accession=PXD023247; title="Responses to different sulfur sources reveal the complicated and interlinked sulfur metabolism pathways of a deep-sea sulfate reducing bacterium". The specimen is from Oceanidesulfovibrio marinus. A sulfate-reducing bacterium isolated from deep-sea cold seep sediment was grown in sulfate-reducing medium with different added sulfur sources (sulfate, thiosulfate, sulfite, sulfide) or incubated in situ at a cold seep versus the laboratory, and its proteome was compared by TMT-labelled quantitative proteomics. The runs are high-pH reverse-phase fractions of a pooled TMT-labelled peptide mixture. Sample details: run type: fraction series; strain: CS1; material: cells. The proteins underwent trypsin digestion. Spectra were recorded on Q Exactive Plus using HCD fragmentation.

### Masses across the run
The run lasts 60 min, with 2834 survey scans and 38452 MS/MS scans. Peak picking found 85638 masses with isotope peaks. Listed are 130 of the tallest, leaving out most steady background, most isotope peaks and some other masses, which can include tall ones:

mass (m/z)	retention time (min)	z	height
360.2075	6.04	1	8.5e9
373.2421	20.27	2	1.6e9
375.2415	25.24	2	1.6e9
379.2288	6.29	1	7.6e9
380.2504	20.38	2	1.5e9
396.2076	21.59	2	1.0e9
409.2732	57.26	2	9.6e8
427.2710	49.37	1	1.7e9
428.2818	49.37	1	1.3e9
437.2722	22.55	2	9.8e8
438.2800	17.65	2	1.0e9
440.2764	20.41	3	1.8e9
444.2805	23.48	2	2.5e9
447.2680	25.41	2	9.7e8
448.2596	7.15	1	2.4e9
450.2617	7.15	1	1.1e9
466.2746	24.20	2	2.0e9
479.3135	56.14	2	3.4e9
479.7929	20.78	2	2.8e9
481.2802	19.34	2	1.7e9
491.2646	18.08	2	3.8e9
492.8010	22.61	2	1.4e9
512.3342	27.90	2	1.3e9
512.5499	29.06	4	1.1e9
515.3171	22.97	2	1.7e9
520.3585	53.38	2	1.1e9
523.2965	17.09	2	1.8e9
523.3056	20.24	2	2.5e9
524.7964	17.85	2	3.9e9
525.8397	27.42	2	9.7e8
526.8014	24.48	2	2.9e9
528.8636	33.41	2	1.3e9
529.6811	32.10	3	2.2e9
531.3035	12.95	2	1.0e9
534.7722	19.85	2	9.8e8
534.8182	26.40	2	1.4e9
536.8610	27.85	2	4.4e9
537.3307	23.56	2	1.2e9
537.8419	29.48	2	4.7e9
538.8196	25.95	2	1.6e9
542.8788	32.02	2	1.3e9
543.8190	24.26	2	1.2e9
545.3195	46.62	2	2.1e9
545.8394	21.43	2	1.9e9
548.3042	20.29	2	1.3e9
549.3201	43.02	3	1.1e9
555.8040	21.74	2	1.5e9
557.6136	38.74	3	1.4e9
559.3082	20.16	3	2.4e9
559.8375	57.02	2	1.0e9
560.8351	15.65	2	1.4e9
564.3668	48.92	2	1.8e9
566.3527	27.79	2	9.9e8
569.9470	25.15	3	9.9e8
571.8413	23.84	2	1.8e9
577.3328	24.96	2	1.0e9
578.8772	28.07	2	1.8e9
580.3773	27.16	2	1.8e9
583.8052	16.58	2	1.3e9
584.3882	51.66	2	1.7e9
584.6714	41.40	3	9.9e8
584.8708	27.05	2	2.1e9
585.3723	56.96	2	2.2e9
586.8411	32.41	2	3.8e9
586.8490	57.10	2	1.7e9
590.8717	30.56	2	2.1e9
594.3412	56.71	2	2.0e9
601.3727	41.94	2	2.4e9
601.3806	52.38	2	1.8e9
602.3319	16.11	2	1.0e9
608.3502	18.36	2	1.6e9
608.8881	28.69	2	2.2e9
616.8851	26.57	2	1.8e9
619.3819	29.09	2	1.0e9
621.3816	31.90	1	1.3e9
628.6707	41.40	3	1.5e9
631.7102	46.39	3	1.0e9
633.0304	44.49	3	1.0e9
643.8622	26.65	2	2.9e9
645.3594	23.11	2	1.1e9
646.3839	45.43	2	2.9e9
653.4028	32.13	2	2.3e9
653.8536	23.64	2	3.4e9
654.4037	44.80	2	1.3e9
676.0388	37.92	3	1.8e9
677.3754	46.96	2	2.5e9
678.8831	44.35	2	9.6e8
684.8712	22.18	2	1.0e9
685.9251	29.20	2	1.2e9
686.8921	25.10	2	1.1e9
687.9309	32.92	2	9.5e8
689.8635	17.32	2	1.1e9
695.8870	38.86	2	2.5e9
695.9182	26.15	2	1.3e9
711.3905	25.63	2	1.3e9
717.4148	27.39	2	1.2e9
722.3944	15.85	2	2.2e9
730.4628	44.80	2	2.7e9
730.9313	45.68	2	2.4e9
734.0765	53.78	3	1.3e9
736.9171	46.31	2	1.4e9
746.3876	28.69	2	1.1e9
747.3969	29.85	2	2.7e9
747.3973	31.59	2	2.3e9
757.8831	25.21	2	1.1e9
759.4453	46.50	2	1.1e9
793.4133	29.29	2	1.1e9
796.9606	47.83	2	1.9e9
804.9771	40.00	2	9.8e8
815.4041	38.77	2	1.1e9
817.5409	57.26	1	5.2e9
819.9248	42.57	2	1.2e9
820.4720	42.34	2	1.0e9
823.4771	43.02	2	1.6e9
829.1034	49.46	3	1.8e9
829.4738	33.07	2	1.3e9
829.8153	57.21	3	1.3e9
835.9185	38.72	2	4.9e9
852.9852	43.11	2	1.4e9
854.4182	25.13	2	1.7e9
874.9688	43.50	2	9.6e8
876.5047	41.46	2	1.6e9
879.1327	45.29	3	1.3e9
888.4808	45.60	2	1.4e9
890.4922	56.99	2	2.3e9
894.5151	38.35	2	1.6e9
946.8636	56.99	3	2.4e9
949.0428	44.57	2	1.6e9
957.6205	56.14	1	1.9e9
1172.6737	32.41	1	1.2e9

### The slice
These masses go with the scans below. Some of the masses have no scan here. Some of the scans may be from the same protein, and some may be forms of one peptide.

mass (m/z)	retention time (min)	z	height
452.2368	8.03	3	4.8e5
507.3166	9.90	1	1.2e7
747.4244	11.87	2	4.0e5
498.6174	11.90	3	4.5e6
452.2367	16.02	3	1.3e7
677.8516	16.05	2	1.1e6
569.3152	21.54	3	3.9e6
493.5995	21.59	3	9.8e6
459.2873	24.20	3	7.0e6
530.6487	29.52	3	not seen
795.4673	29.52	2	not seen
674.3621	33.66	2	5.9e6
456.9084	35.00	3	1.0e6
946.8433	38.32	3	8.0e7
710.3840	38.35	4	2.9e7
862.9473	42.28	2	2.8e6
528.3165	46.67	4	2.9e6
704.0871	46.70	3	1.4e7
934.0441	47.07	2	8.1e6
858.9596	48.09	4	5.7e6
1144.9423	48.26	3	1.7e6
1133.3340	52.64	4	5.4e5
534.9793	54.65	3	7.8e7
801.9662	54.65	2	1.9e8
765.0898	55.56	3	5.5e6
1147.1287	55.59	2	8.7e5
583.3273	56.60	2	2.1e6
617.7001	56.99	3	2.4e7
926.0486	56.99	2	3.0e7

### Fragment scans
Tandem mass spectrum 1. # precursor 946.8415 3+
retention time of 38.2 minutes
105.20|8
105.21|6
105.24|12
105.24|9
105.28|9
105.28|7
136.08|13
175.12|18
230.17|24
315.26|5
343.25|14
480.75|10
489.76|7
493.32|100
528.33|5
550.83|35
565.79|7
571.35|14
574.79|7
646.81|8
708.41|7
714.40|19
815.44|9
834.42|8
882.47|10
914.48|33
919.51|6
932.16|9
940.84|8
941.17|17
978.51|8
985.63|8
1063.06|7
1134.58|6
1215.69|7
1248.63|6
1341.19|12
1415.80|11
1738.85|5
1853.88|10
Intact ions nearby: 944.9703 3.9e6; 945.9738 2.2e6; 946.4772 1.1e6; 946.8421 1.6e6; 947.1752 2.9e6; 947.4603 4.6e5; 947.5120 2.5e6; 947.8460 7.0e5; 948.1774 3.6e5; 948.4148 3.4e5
Possible sequences:
  (+229.16)-LGGAADTYC(+57.02)TAITVDDGK(+229.16)PVVTR (confidence 99%)
Fragment annotation: y7²⁺ at 493.32, y8²⁺ at 550.83, tag ion at 230.17, b6 at 714.40, y1 at 175.12, p-NH3³⁺ at 941.17, y5 at 571.35, b1 at 343.25, Y immonium at 136.08, y11 at 1415.80, b16 at 1853.88, b7 at 815.44, b8 at 978.51, y7 at 985.63, p-H2O³⁺ at 940.84, y9 at 1215.69, y17²⁺ at 1063.06, y11²⁺ at 708.41, b18²⁺ at 1134.58, y22²⁺ at 1248.63, a1 at 315.26, b4 at 528.33, b15 at 1738.85

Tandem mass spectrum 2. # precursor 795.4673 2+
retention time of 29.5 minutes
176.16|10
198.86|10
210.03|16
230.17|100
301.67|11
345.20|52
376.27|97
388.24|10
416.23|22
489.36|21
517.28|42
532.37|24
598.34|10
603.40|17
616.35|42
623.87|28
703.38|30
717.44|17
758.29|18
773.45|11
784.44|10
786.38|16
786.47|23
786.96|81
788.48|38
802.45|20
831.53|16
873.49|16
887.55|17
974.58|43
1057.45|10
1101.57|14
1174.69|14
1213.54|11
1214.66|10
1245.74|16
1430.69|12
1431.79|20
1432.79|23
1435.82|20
Possible sequences:
  (+229.16)-DATVSVANNLK(+229.16) (confidence 99%)
Fragment annotation: tag ion at 230.17, y1 at 376.27, p-NH3²⁺ at 786.96, b1 at 345.20, y7 at 974.58, b3 at 517.28, b4 at 616.35, y5 at 788.48, b5 at 703.38, b2 at 416.23, y2 at 489.36, b6 at 802.45, y4 at 717.44, y3 at 603.40, y6 at 887.55, y10 at 1245.74, b7 at 873.49, y9 at 1174.69, b9 at 1101.57, b6-H2O at 784.44, b4-H2O at 598.34, b10 at 1214.66, a2 at 388.24

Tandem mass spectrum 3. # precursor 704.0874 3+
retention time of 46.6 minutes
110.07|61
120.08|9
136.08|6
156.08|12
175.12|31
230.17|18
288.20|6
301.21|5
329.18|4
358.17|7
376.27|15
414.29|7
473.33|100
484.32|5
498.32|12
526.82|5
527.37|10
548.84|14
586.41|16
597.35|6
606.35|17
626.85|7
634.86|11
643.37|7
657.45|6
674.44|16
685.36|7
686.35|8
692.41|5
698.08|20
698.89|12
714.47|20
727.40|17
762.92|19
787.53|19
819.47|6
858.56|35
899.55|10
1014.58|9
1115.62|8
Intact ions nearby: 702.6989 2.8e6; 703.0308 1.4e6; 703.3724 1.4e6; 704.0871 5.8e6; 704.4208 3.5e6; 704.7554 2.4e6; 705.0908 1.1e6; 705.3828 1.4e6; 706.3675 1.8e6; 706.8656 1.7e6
Possible sequences:
  (+229.16)-AILFLAHTDGQGALPK(+229.16) (confidence 99%)
Fragment annotation: y2 at 473.33, H immonium at 110.07, b6 at 858.56, y5 at 714.47, p-H2O³⁺ at 698.08, b13²⁺ at 762.92, b5 at 787.53, tag ion at 230.17, b9²⁺ at 606.35, b12²⁺ at 727.40, y3 at 586.41, b4 at 674.44, y1 at 376.27, b8²⁺ at 548.84, b7²⁺ at 498.32, b11²⁺ at 698.89, b10²⁺ at 634.86, y7 at 899.55, b3 at 527.37, F immonium at 120.08, y8 at 1014.58, y9 at 1115.62, y10²⁺ at 626.85, b2 at 414.29, y4 at 657.45, b14²⁺ at 819.47, b9-H2O²⁺ at 597.35, b1 at 301.21

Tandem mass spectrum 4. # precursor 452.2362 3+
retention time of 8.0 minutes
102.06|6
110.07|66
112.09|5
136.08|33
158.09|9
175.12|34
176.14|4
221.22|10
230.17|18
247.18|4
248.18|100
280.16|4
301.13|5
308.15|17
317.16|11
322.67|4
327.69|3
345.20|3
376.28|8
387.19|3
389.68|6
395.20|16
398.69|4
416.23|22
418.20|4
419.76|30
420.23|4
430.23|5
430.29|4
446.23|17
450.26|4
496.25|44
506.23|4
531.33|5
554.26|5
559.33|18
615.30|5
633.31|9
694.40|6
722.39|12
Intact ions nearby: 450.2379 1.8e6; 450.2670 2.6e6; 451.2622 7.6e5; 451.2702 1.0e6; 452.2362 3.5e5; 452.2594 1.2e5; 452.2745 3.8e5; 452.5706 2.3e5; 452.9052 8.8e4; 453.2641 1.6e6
Possible sequences:
  (+229.16)-LSEYHTGYR (confidence 99%)
Fragment annotation: H immonium at 110.07, y4 at 496.25, y1 at 175.12, Y immonium at 136.08, b3 at 559.33, tag ion at 230.17, p-H2O³⁺ at 446.23, y5-H2O²⁺ at 308.15, y3 at 395.20, b4 at 722.39, y5²⁺ at 317.16, y1-NH3 at 158.09, y5 at 633.31, y6-H2O²⁺ at 389.68, a4 at 694.40, E immonium at 102.06, b5²⁺ at 430.23, y5-H2O at 615.30, R-NH3 immonium at 112.09, internal YH at 301.13, a3 at 531.33, b2 at 430.29, y6²⁺ at 398.69

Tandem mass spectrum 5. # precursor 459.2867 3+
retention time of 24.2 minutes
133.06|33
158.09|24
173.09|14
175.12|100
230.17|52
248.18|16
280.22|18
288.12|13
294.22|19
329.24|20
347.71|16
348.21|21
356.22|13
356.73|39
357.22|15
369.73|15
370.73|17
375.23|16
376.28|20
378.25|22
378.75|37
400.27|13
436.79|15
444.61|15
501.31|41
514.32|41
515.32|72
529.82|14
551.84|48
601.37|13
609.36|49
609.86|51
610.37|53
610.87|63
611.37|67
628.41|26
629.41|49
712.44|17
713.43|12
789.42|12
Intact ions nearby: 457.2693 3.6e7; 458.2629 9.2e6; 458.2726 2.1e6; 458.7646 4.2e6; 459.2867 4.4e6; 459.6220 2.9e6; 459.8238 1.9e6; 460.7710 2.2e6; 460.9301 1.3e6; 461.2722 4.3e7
Possible sequences:
  (+229.16)-K(+229.16)WVETVR (confidence 99%)
Fragment annotation: y1 at 175.12, tag ion at 230.17, b5²⁺ at 551.84, b4²⁺ at 501.31, b2-NH3²⁺ at 378.75, y1-NH3 at 158.09, b1²⁺ at 294.22, y3 at 375.23, b3²⁺ at 436.79, b6²⁺ at 601.37, y6 at 789.42

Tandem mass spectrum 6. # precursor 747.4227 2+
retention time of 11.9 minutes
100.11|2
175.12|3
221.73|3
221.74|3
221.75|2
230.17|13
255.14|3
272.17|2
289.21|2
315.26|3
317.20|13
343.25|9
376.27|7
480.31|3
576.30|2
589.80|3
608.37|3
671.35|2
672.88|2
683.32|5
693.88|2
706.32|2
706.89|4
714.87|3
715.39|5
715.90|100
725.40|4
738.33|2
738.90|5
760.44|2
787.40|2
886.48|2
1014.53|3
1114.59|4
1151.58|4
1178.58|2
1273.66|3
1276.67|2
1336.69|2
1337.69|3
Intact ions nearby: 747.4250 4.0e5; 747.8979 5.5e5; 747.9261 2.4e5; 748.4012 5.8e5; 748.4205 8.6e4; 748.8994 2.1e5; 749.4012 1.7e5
Possible sequences:
  (+229.16)-LHQVGQTGATPR (confidence 99%)
Fragment annotation: tag ion at 230.17, b1 at 343.25, y11 at 1151.58, b2 at 480.31, y2-NH3 at 255.14, a1 at 315.26, y10 at 1014.53, b3 at 608.37, y1 at 175.12, y9 at 886.48, y8 at 787.40, y2 at 272.17, y11²⁺ at 576.30

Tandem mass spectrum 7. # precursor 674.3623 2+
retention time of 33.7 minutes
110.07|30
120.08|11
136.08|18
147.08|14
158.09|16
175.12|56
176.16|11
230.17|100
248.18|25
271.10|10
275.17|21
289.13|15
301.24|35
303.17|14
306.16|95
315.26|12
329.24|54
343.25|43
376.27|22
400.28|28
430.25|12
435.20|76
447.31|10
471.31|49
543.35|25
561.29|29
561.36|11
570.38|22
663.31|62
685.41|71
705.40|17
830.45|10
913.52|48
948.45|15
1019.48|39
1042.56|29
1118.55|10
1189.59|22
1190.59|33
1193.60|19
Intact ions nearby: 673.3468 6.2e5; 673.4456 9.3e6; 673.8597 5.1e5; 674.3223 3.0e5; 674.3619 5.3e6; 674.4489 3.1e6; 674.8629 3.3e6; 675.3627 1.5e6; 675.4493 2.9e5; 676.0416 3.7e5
Possible sequences:
  (+229.16)-VAAVDIDEMR (confidence 99%)
Fragment annotation: tag ion at 230.17, y2 at 306.16, y3 at 435.20, b5 at 685.41, y5 at 663.31, y1 at 175.12, b1 at 329.24, b3 at 471.31, b7 at 913.52, y9 at 1019.48, a1 at 301.24, b8 at 1042.56, b2 at 400.28, b4 at 570.38, y1-NH3 at 158.09, y2-NH3 at 289.13, y8 at 948.45

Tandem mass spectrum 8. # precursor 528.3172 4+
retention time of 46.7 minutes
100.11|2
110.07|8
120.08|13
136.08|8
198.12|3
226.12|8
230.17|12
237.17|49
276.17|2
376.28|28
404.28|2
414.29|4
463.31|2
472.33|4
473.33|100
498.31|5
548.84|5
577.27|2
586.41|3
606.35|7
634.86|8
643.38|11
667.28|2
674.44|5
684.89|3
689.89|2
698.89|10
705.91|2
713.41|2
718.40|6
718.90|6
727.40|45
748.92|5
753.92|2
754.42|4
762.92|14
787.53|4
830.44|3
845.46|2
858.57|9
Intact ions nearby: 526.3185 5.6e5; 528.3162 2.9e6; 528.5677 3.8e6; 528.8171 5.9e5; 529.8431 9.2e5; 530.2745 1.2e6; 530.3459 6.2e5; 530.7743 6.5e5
The same neutral mass as scan 3, at another charge and at about the same time. Shared peaks include that scan's b9²⁺, b10²⁺, b11²⁺, b12²⁺, b13²⁺, y1, y2 and y3.
Possible sequences:
  (+229.16)-AILFLAHTDGQGALPK(+229.16) (confidence 99%)
Fragment annotation: y2 at 473.33, y2²⁺ at 237.17, b12²⁺ at 727.40, y1 at 376.28, b13²⁺ at 762.92, F immonium at 120.08, tag ion at 230.17, b11²⁺ at 698.89, b6 at 858.57, b10²⁺ at 634.86, H immonium at 110.07, b9²⁺ at 606.35, b12-H2O²⁺ iso1 at 718.90, b12-H2O²⁺ at 718.40, b4 at 674.44, b7²⁺ at 498.31, b8²⁺ at 548.84, b2 at 414.29, b5 at 787.53, b13-NH3²⁺ at 754.42, y3 at 586.41, b13-H2O²⁺ at 753.92, b11-H2O²⁺ at 689.89

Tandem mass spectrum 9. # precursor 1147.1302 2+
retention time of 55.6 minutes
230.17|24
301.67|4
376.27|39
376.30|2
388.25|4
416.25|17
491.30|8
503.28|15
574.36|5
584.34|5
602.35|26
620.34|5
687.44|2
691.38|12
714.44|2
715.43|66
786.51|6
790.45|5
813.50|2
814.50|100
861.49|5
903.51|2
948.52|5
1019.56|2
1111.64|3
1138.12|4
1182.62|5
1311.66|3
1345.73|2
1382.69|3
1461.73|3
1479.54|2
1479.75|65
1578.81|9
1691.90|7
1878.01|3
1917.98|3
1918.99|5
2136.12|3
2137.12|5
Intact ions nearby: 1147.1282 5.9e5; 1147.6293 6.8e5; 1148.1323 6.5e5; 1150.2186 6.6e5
Possible sequences:
  (+229.16)-WSVLVPAEYASAVAEDK(+229.16) (confidence 99%)
Fragment annotation: b5 at 814.50, b4 at 715.43, y12 at 1479.75, y1 at 376.27, b3 at 602.35, tag ion at 230.17, b1 at 416.25, b2 at 503.28, y4 at 691.38, y13 at 1578.81, y2 at 491.30, y14 at 1691.90, a5 at 786.51, y7 at 948.52, y5 at 790.45, y3 at 620.34, y6 at 861.49, y9 at 1182.62, a3 at 574.36, b3-H2O at 584.34, b16 iso1 at 1918.99, p-H2O²⁺ at 1138.12, a1 at 388.25, b16 at 1917.98, y16 at 1878.01, y10 at 1311.66, y11 at 1382.69, b8 at 1111.64, y12-H2O at 1461.73, y8 at 1019.56, a4 at 687.44, b10 at 1345.73

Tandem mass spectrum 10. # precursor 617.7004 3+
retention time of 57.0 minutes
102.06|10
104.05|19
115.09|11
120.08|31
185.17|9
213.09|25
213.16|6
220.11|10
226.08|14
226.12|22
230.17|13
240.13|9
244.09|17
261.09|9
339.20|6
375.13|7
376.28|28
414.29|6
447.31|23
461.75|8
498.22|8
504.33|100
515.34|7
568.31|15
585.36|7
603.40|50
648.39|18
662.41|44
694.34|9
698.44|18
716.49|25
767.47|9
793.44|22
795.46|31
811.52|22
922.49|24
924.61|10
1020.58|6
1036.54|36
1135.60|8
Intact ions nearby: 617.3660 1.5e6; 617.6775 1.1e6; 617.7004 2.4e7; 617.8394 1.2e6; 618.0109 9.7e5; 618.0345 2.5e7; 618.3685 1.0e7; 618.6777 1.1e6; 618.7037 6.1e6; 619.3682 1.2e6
Possible sequences:
  (+229.16)-ALTFMENVLVGAK(+229.16) (confidence 99%)
Fragment annotation: y3 at 504.33, y4 at 603.40, b4 at 662.41, b7 at 1036.54, F immonium at 120.08, y1 at 376.28, y5 at 716.49, b6 at 922.49, y2 at 447.31, b5 at 793.44, M immonium at 104.05, internal EN at 244.09, internal EN-H2O at 226.08, tag ion at 230.17, E immonium at 102.06, internal VL-CO at 185.17, internal ME at 261.09, b8 at 1135.60, b3 at 515.34, internal MEN at 375.13, internal VL at 213.16, b2 at 414.29

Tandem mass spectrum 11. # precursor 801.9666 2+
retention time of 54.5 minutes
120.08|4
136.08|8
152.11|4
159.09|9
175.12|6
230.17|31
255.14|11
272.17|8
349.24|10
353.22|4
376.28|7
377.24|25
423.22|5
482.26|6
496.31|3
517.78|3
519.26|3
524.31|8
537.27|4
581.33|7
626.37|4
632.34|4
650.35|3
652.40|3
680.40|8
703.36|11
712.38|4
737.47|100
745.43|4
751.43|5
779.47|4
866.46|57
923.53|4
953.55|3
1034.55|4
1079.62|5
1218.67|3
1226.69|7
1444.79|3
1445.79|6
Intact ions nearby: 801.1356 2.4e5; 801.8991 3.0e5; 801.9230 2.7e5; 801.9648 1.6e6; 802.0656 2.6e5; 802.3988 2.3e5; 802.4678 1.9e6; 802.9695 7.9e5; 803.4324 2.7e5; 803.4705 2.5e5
Possible sequences:
  (+229.16)-FFGVADPALALPR (confidence 99%)
Fragment annotation: y7 at 737.47, b6 at 866.46, tag ion at 230.17, b1 at 377.24, y2-NH3 at 255.14, a1 at 349.24, b2 at 524.31, b4 at 680.40, y2 at 272.17, b3 at 581.33, y12 at 1226.69, y1 at 175.12, y11 at 1079.62, b5 at 751.43, F immonium at 120.08, b8 at 1034.55, internal PALA at 353.22, y9 at 923.53, a2 at 496.31, b10 at 1218.67, a4 at 652.40

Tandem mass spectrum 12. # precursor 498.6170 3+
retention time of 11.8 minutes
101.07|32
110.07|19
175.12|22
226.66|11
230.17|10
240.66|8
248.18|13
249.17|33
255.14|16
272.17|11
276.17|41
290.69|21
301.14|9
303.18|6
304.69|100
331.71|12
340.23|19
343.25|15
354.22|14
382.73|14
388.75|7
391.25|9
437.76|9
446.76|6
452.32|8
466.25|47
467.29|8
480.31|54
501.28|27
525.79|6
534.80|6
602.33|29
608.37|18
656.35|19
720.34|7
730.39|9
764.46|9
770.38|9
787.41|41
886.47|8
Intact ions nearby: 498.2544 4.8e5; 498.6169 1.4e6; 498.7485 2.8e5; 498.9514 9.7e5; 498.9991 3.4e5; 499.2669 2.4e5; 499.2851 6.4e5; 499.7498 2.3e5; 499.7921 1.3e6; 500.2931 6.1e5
The same neutral mass as scan 6, in a different charge state and at about the same time. Shared peaks include that scan's b1, b2, b3, y1, y2, y8 and y9.
Possible sequences:
  (+229.16)-LHQVGQTGATPR (confidence 99%)
Fragment annotation: b3²⁺ at 304.69, b2 at 480.31, y8 at 787.41, Q immonium at 101.07, y6 at 602.33, y5 at 501.28, y1 at 175.12, H immonium at 110.07, b3 at 608.37, y2-NH3 at 255.14, b1 at 343.25, b5²⁺ at 382.73, b4²⁺ at 354.22, y2 at 272.17, tag ion at 230.17, y7 at 730.39, y8-NH3 at 770.38, b6-H2O²⁺ at 437.76, b5 at 764.46, a2 at 452.32, y9 at 886.47, b2²⁺ at 240.66, b6²⁺ at 446.76

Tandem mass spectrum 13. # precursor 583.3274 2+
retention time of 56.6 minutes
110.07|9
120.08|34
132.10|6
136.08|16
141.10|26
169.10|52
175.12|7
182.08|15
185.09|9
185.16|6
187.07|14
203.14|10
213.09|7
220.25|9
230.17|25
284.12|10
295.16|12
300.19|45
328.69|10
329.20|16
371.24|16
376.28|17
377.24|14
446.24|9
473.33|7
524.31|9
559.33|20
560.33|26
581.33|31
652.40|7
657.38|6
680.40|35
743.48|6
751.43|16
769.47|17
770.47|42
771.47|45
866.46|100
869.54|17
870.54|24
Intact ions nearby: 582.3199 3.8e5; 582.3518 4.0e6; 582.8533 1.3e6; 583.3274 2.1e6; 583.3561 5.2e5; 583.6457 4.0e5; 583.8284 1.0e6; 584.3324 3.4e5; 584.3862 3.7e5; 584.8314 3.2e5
Against scan 11, the neutral mass is about 437.28 Da lighter. Recurring here: scan 11's b1, b2, b3, b4, b5 and b6. Shifted by that mass: scan 11's y7 to 300.19 (y3 here).
Possible sequences:
  (+229.16)-FFGVADPAL (confidence 99%)
Fragment annotation: b6 at 866.46, y3 at 300.19, b4 at 680.40, F immonium at 120.08, b3 at 581.33, tag ion at 230.17, b5 at 751.43, b1 at 377.24, internal ADP at 284.12, y2 at 203.14, b2 at 524.31, a4 at 652.40, y1 at 132.10

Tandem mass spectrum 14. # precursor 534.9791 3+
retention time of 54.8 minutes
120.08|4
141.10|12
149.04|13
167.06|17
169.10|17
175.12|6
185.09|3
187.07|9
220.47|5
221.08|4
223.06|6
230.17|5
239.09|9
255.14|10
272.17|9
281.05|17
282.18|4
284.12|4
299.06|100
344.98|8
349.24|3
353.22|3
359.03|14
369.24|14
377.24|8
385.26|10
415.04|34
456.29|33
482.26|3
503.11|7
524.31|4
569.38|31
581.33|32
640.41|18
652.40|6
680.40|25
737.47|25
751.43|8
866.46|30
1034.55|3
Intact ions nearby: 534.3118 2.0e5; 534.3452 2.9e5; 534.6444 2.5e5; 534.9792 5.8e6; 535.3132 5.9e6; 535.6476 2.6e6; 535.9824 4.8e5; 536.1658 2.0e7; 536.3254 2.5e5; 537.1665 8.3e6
Same neutral mass as scan 11, in a different charge state and at about the same time. Recurring here: scan 11's b3, b4, b5, b6, b8, y1, y2 and y7.
Possible sequences:
  (+229.16)-FFGVADPALALPR (confidence 99%)
Fragment annotation: y4 at 456.29, b3 at 581.33, y5 at 569.38, b6 at 866.46, b4 at 680.40, y7 at 737.47, y6 at 640.41, internal PA at 169.10, y7²⁺ at 369.24, internal PA-CO at 141.10, y2-NH3 at 255.14, y3 at 385.26, internal AD at 187.07, y2 at 272.17, b5 at 751.43, b1 at 377.24, y1 at 175.12, a4 at 652.40, tag ion at 230.17, internal PAL at 282.18, F immonium at 120.08, b2 at 524.31, internal ADP at 284.12, b8 at 1034.55, internal PALA at 353.22, a1 at 349.24

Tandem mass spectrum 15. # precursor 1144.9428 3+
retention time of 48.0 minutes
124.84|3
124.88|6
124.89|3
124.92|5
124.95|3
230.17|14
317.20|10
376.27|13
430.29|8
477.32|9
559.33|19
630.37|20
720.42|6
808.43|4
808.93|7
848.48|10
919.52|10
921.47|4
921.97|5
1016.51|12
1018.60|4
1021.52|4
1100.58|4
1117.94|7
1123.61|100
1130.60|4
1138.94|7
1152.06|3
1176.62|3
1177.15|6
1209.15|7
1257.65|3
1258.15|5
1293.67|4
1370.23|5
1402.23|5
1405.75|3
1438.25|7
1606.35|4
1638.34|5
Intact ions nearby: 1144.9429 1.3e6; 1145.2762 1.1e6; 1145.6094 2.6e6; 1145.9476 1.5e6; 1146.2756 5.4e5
Possible sequences:
  (+229.16)-SIEAPSSDTQTIRPEAEM(+15.99)LLVAGAGWTK(+229.16) (confidence 99%)
Fragment annotation: p-CH4SO³⁺ at 1123.61, b4 at 630.37, b3 at 559.33, tag ion at 230.17, y1 at 376.27, b8 at 1016.51, b1 at 317.20, y6 at 848.48, y7 at 919.52, y2 at 477.32, b2 at 430.29, y20²⁺ at 1209.15, p-H2O³⁺ at 1138.94, b13²⁺ iso1 at 808.93, y4 at 720.42, y20-CH4SO²⁺ at 1177.15, y24²⁺ at 1402.23, b15²⁺ iso1 at 921.97, y24-CH4SO²⁺ at 1370.23, y21-NH3²⁺ at 1258.15, b17²⁺ at 1021.52, b15²⁺ at 921.47, b13²⁺ at 808.43, b21²⁺ at 1257.65

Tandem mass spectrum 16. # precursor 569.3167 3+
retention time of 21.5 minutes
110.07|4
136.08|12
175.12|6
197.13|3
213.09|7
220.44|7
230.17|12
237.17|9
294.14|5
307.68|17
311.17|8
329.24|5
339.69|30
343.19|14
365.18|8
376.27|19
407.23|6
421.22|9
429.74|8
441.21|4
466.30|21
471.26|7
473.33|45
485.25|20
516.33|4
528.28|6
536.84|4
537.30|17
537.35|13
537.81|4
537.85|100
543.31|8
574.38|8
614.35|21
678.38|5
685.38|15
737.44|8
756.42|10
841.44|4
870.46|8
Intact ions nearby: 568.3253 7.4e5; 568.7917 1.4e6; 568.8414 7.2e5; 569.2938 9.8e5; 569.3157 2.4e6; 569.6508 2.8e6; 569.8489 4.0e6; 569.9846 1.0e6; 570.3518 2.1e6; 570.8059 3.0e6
Possible sequences:
  (+229.16)-VHPDYQYTPK(+229.16) (confidence 99%)
Fragment annotation: y2 at 473.33, b4²⁺ at 339.69, b2 at 466.30, b6²⁺ at 485.25, y1 at 376.27, Y immonium at 136.08, tag ion at 230.17, b5²⁺ at 421.22, y2²⁺ at 237.17, y4 at 737.44, y3 at 574.38, b1 at 329.24, b4 at 678.38, H immonium at 110.07, b5 at 841.44

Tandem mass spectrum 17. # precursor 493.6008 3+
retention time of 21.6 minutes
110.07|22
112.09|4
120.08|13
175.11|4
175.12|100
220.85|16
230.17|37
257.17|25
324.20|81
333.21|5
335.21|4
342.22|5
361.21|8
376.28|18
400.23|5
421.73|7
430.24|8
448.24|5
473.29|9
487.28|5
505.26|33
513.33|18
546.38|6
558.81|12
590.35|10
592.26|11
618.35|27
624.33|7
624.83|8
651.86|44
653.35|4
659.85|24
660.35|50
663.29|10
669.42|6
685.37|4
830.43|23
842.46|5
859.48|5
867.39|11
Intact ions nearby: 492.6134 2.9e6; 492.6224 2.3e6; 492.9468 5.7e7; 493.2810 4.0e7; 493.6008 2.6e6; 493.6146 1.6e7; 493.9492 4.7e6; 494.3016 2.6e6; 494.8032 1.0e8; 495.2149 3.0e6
Possible sequences:
  (+229.16)-SC(+57.02)DAFGVHK(+229.16) (confidence 99%)
Fragment annotation: tag ion at 230.17, y2²⁺ at 257.17, H immonium at 110.07, y1 at 376.28, y2 at 513.33, F immonium at 120.08, b3 at 592.26, b6 at 867.39, b4 at 663.29, y4 at 669.42, y4²⁺ at 335.21
Further peaks fit a co-eluting peptide: (+229.16)-MSGLPDK(+229.16)DR (3+, m/z 492.95): y1 at 175.12, b2 at 448.24, b3 at 505.26, b4 at 618.35, b6 at 830.43, y5 at 859.48

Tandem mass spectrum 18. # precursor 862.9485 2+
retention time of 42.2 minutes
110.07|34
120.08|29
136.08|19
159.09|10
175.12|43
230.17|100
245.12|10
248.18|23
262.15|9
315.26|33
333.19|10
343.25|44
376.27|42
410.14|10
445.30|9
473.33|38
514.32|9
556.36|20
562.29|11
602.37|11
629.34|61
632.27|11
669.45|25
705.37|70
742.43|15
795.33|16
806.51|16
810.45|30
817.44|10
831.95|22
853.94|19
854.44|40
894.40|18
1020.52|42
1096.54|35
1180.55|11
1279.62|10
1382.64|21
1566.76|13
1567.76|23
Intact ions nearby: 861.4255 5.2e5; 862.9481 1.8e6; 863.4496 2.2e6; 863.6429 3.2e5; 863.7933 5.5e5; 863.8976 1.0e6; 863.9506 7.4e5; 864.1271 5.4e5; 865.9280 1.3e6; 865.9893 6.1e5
Possible sequences:
  (+229.16)-IGNDLYDC(+57.02)VLASR (confidence 99%)
Fragment annotation: tag ion at 230.17, y6 at 705.37, b4 at 629.34, b1 at 343.25, y1 at 175.12, b7 at 1020.52, p-NH3²⁺ at 854.44, y9 at 1096.54, a1 at 315.26, y12 at 1382.64, Y immonium at 136.08, p-H2O²⁺ at 853.94, b5 at 742.43, b8 at 1180.55, b9 at 1279.62, y2-NH3 at 245.12, y3 at 333.19, y2 at 262.15, b3 at 514.32

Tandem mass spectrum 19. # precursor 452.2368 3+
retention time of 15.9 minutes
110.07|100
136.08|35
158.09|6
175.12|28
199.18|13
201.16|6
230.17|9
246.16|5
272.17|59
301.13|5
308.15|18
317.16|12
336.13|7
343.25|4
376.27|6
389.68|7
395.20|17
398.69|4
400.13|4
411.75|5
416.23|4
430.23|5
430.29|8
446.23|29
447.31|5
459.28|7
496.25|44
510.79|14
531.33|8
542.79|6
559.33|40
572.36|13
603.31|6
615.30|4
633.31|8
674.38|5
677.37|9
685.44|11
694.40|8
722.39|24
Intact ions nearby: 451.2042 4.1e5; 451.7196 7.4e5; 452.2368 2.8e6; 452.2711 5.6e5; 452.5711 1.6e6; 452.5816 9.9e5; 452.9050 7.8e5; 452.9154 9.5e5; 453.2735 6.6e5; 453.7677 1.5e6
The same precursor as scan 4, but 8 min later. Recurring here: scan 4's b4, b5²⁺, y1, y3, y4, y5, y5²⁺ and y6²⁺.
Possible sequences:
  (+229.16)-LSEYHTGYR (confidence 99%)
Fragment annotation: H immonium at 110.07, y4 at 496.25, b3 at 559.33, Y immonium at 136.08, p-H2O³⁺ at 446.23, y1 at 175.12, b4 at 722.39, y5-H2O²⁺ at 308.15, y3 at 395.20, y5²⁺ at 317.16, tag ion at 230.17, a4 at 694.40, b2 at 430.29, y5 at 633.31, a3 at 531.33, y6-H2O²⁺ at 389.68, y1-NH3 at 158.09, internal YH at 301.13, b5²⁺ at 430.23, y5-H2O at 615.30, b1 at 343.25, y6²⁺ at 398.69

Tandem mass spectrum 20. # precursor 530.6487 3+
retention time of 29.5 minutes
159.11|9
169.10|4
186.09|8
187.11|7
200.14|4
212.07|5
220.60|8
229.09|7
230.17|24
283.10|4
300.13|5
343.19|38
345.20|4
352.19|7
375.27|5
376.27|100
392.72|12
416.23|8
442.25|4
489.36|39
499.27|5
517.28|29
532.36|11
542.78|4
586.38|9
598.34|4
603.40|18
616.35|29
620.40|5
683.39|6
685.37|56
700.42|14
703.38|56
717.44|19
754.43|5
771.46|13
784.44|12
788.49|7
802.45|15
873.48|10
The same neutral mass as scan 2, at another charge and at about the same time. Recurring here: that scan's b5, b6, b7, y1, y2, y3, y4 and y5.
Possible sequences:
  (+229.16)-DATVSVANNLK(+229.16) (confidence 99%)
Fragment annotation: y1 at 376.27, b5-H2O at 685.37, b5 at 703.38, y2 at 489.36, b4 at 616.35, b3 at 517.28, tag ion at 230.17, y4 at 717.44, y3 at 603.40, b6 at 802.45, y4-NH3 at 700.42, y5-NH3 at 771.46, b6-H2O at 784.44, b7 at 873.48, internal VS-CO at 159.11, y3-NH3 at 586.38, b2 at 416.23, internal AN at 186.09, y5 at 788.49, internal NN at 229.09, internal VS at 187.11, b3-H2O at 499.27, internal ANN at 300.13, internal VS-H2O at 169.10, b4-H2O at 598.34, b1 at 345.20

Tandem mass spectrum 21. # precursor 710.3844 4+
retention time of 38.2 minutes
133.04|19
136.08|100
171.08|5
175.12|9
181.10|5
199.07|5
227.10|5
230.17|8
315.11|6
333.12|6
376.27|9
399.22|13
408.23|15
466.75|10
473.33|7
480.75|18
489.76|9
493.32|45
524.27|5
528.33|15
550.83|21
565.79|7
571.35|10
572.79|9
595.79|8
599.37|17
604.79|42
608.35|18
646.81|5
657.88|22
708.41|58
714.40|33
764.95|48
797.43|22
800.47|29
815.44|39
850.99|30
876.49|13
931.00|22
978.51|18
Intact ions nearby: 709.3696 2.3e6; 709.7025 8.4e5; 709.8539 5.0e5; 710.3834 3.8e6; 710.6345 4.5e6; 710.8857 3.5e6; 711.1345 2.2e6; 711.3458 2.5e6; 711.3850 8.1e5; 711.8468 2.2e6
Same neutral mass as scan 1, in a different charge state and at about the same time. The peaks in common include that scan's b6, b7, b8, y1, y5, y7²⁺, y8²⁺ and y11²⁺.
Possible sequences:
  (+229.16)-LGGAADTYC(+57.02)TAITVDDGK(+229.16)PVVTR (confidence 99%)
Fragment annotation: Y immonium at 136.08, y11²⁺ at 708.41, y12²⁺ at 764.95, y7²⁺ at 493.32, b7 at 815.44, b6 at 714.40, y14²⁺ at 850.99, y13²⁺ at 800.47, y10²⁺ at 657.88, b7-H2O at 797.43, y15²⁺ at 931.00, y8²⁺ at 550.83, C(cam) immonium at 133.04, y9²⁺ at 608.35, b8 at 978.51, b5 at 599.37, b4 at 528.33, y5 at 571.35, y1 at 175.12, tag ion at 230.17, internal C(+57.02)TA at 333.12, internal C(+57.02)TA-H2O at 315.11

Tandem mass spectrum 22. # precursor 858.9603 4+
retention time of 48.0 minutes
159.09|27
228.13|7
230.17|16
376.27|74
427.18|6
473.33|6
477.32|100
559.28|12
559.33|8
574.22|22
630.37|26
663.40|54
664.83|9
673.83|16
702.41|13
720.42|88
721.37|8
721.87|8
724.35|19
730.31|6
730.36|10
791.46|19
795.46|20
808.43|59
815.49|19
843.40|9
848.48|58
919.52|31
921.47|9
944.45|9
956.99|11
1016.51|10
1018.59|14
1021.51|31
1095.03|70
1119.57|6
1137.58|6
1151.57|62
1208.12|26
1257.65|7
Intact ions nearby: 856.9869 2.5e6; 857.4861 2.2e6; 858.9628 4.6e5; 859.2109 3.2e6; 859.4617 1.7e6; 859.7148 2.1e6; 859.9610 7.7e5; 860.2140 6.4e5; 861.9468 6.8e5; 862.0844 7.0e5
The same neutral mass as scan 15, at another charge and at about the same time. Shared peaks include scan 15's b15²⁺, b17²⁺, b21²⁺, y1, y2, y4, y6 and y7.
Possible sequences:
  (+229.16)-SIEAPSSDTQTIRPEAEM(+15.99)LLVAGAGWTK(+229.16) (confidence 99%)
Fragment annotation: y2 at 477.32, y4 at 720.42, y1 at 376.27, b18²⁺ at 1095.03, b19²⁺ at 1151.57, b13²⁺ at 808.43, y6 at 848.48, y3 at 663.40, y7 at 919.52, b17²⁺ at 1021.51, W immonium at 159.09, b4 at 630.37, b20²⁺ at 1208.12, internal PEAEM(+15.99) at 574.22, y5 at 791.46, tag ion at 230.17, y8 at 1018.59, y4-H2O at 702.41, b16²⁺ at 956.99, b8 at 1016.51, b15²⁺ at 921.47, b3 at 559.33, b21²⁺ at 1257.65, internal VAG at 228.13, internal PEAE at 427.18

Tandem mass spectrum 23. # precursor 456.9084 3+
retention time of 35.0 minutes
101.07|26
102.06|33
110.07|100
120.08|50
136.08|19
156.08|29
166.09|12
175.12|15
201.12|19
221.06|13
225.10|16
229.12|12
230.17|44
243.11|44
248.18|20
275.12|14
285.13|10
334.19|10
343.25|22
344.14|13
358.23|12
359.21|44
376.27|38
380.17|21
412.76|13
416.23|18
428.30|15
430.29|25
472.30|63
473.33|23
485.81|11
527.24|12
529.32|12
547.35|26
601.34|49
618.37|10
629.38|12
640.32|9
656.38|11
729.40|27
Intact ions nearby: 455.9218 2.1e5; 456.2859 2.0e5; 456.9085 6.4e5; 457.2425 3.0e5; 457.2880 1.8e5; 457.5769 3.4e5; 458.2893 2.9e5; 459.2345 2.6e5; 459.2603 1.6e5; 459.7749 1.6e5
Possible sequences:
  (+229.16)-ELEQLFHHS (confidence 99%)
Fragment annotation: H immonium at 110.07, b2 at 472.30, F immonium at 120.08, b3 at 601.34, b1 at 359.21, y2 at 243.11, tag ion at 230.17, E immonium at 102.06, b4 at 729.40, Q immonium at 101.07, y3 at 380.17, y2-H2O at 225.10, internal HH at 275.12, y4 at 527.24, internal FH at 285.13, y5 at 640.32

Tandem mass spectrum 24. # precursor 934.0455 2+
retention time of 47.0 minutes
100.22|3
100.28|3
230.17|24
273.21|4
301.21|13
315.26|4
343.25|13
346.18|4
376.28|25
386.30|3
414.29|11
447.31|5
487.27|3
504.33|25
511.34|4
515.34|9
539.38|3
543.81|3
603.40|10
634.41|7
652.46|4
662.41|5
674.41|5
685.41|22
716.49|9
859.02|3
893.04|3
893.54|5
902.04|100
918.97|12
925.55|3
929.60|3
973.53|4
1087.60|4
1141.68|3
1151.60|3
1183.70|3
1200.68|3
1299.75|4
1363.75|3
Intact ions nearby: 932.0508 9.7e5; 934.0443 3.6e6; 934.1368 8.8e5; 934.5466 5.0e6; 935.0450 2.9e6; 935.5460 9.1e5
Against scan 10, this peptide measures about 16.00 Da heavier. The peaks in common include scan 10's b2, b3, b4, y1, y2, y3, y4 and y5. Shifted by that mass: scan 10's b8 to 1151.60.
Possible sequences:
  (+229.16)-ALTFM(+15.99)ENVLVGAK(+229.16) (confidence 99%)
Fragment annotation: p-CH4SO²⁺ at 902.04, y1 at 376.28, y3 at 504.33, tag ion at 230.17, b1 at 301.21, b2 at 414.29, y4 at 603.40, b3 at 515.34, y5 at 716.49, a4 at 634.41, b4 at 662.41, y2 at 447.31, b8-CH4SO at 1087.60, a1 at 273.21, b10-CH4SO at 1299.75, y7 at 929.60, b10 at 1363.75, y9-CH4SO at 1141.68, b8 at 1151.60, b9-CH4SO at 1200.68, a2 at 386.30

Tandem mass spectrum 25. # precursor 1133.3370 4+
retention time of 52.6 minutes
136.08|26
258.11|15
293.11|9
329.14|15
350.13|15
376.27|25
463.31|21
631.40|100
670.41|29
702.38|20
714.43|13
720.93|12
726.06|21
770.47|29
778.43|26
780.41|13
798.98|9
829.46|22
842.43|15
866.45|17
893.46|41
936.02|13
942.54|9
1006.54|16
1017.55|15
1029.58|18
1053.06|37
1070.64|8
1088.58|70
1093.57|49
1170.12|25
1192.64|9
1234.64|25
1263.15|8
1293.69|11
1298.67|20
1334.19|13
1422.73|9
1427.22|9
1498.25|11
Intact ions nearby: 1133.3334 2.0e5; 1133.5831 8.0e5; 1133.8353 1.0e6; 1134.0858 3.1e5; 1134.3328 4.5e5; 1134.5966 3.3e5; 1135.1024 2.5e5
Possible sequences:
  (+229.16)-EQK(+229.16)PWLVTVGGGC(+57.02)YAAYEGAAGEAALETVSLDM(+15.99)PASK(+229.16) (confidence 99%)
Fragment annotation: y4 at 631.40, b16²⁺ at 1088.58, y8 at 1093.57, y6 at 893.46, b15²⁺ at 1053.06, b7²⁺ at 670.41, b9²⁺ at 770.47, Y immonium at 136.08, y5 at 778.43, b17²⁺ at 1170.12, y1 at 376.27, b18²⁺ at 1234.64, y6-CH4SO at 829.46, y2 at 463.31, b20²⁺ at 1298.67, y8-CH4SO at 1029.58, y7 at 1006.54, internal EGA at 258.11, internal YEG at 350.13, b14²⁺ at 1017.55, internal EGAA at 329.14, y5-CH4SO at 714.43, b13²⁺ at 936.02, b21²⁺ at 1334.19, b8²⁺ at 720.93, y10 at 1293.69, b25²⁺ at 1498.25, b10²⁺ at 798.98, b23²⁺ at 1427.22, internal YE at 293.11, y11 at 1422.73, y7-CH4SO at 942.54, y9 at 1192.64, b19²⁺ at 1263.15

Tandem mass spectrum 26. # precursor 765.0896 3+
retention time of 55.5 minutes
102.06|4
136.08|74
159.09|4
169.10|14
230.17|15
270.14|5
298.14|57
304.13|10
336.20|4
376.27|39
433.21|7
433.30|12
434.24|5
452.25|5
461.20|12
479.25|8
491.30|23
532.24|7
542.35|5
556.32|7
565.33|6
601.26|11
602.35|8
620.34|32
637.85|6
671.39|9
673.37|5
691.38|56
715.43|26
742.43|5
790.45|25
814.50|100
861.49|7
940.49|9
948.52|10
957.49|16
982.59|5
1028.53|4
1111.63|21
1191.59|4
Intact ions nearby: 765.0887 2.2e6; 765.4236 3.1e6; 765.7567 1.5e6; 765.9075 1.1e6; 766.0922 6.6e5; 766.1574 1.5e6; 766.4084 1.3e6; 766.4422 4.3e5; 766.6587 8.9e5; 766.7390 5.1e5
Same neutral mass as scan 9, in a different charge state and at about the same time. The peaks in common include that scan's b8, y1, y2, y3, y4, y5, y6 and y7.
Possible sequences:
  (+229.16)-WSVLVPAEYASAVAEDK(+229.16) (confidence 99%)
Fragment annotation: b5 at 814.50, Y immonium at 136.08, internal PAE at 298.14, y4 at 691.38, y1 at 376.27, y3 at 620.34, b4 at 715.43, y5 at 790.45, y2 at 491.30, b8 at 1111.63, tag ion at 230.17, internal PA at 169.10, internal PAEY at 461.20, y7 at 948.52, b3 at 602.35, internal PAEYA at 532.24, y6 at 861.49, y4-H2O at 673.37, b7 at 982.59, E immonium at 102.06, W immonium at 159.09
Further peaks fit a co-eluting peptide: (+229.16)-AIQEAESYPGPSLIIAYAPC(+57.02)INQGIR (4+, m/z 765.91): b3 at 542.35, b4 at 671.39, b5 at 742.43, y8 at 957.49, y9 at 1028.53, y10 at 1191.59

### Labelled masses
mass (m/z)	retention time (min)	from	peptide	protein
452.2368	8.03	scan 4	(+229.16)-LSEYHTGYR	Glycosyltransferase family 2 protein (A0ABX6NDV1)
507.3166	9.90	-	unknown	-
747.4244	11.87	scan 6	(+229.16)-LHQVGQTGATPR	Electron transfer flavoprotein subunit alpha (A0ABX6NFP0)
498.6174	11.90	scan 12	(+229.16)-LHQVGQTGATPR	Electron transfer flavoprotein subunit alpha (A0ABX6NFP0)
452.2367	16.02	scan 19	(+229.16)-LSEYHTGYR	Glycosyltransferase family 2 protein (A0ABX6NDV1)
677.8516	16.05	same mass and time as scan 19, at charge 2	(+229.16)-LSEYHTGYR	Glycosyltransferase family 2 protein (A0ABX6NDV1)
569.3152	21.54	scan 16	(+229.16)-VHPDYQYTPK(+229.16)	Glycosyltransferase family 2 protein (A0ABX6NDV1)
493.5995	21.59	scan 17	(+229.16)-SC(+57.02)DAFGVHK(+229.16)	trmH
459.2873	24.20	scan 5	(+229.16)-K(+229.16)WVETVR	trmH
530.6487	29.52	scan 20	(+229.16)-DATVSVANNLK(+229.16)	Glycosyltransferase family 2 protein (A0ABX6NDV1)
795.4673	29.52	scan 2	(+229.16)-DATVSVANNLK(+229.16)	Glycosyltransferase family 2 protein (A0ABX6NDV1)
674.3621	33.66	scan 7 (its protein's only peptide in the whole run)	(+229.16)-VAAVDIDEMR	Tetratricopeptide repeat protein (A0A6P1ZE75) (rests on one peptide)
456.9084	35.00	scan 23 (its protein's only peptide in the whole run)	(+229.16)-ELEQLFHHS	DUF2795 domain-containing protein (A0A6P1ZFT9) (rests on one peptide)
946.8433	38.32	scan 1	(+229.16)-LGGAADTYC(+57.02)TAITVDDGK(+229.16)PVVTR	Electron transfer flavoprotein subunit alpha (A0ABX6NFP0)
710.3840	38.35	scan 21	(+229.16)-LGGAADTYC(+57.02)TAITVDDGK(+229.16)PVVTR	Electron transfer flavoprotein subunit alpha (A0ABX6NFP0)
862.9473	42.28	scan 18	(+229.16)-IGNDLYDC(+57.02)VLASR	Glycosyltransferase family 2 protein (A0ABX6NDV1)
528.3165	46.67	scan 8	(+229.16)-AILFLAHTDGQGALPK(+229.16)	Electron transfer flavoprotein subunit alpha (A0ABX6NFP0)
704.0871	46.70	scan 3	(+229.16)-AILFLAHTDGQGALPK(+229.16)	Electron transfer flavoprotein subunit alpha (A0ABX6NFP0)
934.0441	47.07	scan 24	(+229.16)-ALTFM(+15.99)ENVLVGAK(+229.16)	Glycosyltransferase family 2 protein (A0ABX6NDV1)
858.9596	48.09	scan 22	(+229.16)-SIEAPSSDTQTIRPEAEM(+15.99)LLVAGAGWTK(+229.16)	Electron transfer flavoprotein subunit alpha (A0ABX6NFP0)
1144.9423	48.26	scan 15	(+229.16)-SIEAPSSDTQTIRPEAEM(+15.99)LLVAGAGWTK(+229.16)	Electron transfer flavoprotein subunit alpha (A0ABX6NFP0)
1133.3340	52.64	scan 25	(+229.16)-EQK(+229.16)PWLVTVGGGC(+57.02)YAAYEGAAGEAALETVSLDM(+15.99)PASK(+229.16)	Electron transfer flavoprotein subunit alpha (A0ABX6NFP0)
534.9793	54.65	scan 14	(+229.16)-FFGVADPALALPR	Electron transfer flavoprotein subunit alpha (A0ABX6NFP0)
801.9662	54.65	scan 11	(+229.16)-FFGVADPALALPR	Electron transfer flavoprotein subunit alpha (A0ABX6NFP0)
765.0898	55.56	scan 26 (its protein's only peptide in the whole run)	(+229.16)-WSVLVPAEYASAVAEDK(+229.16)	Outer-membrane lipoprotein LolB (A0ABX6NCH3) (rests on one peptide)
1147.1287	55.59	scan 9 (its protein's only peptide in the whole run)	(+229.16)-WSVLVPAEYASAVAEDK(+229.16)	Outer-membrane lipoprotein LolB (A0ABX6NCH3) (rests on one peptide)
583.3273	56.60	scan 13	(+229.16)-FFGVADPAL	Electron transfer flavoprotein subunit alpha (A0ABX6NFP0)
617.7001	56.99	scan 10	(+229.16)-ALTFMENVLVGAK(+229.16)	Glycosyltransferase family 2 protein (A0ABX6NDV1)
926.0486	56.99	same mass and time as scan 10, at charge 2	(+229.16)-ALTFMENVLVGAK(+229.16)	Glycosyltransferase family 2 protein (A0ABX6NDV1)

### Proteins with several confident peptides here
- Scans 1, 3, 6, 8, 11, 12, 13, 14, 15, 21, 22 and 25: 7 peptides of Electron transfer flavoprotein subunit alpha (E8L03_08895, A0ABX6NFP0). These scans cover residues 3-18, 62-74, 113-135, 149-185, 190-217 and 266-277 of its 339 residues.
- Scans 2, 4, 10, 16, 18, 19, 20 and 24: 5 peptides of Glycosyltransferase family 2 protein (E8L03_05495, A0ABX6NDV1). These scans cover residues 45-55, 90-99, 108-120 and 141-162 of its 260 residues.
- Scans 5 and 17: 2 peptides of tRNA (guanosine(18)-2'-O)-methyltransferase (trmH, A0A6P1ZKN1). These scans cover residues 47-55 and 78-84 of its 200 residues.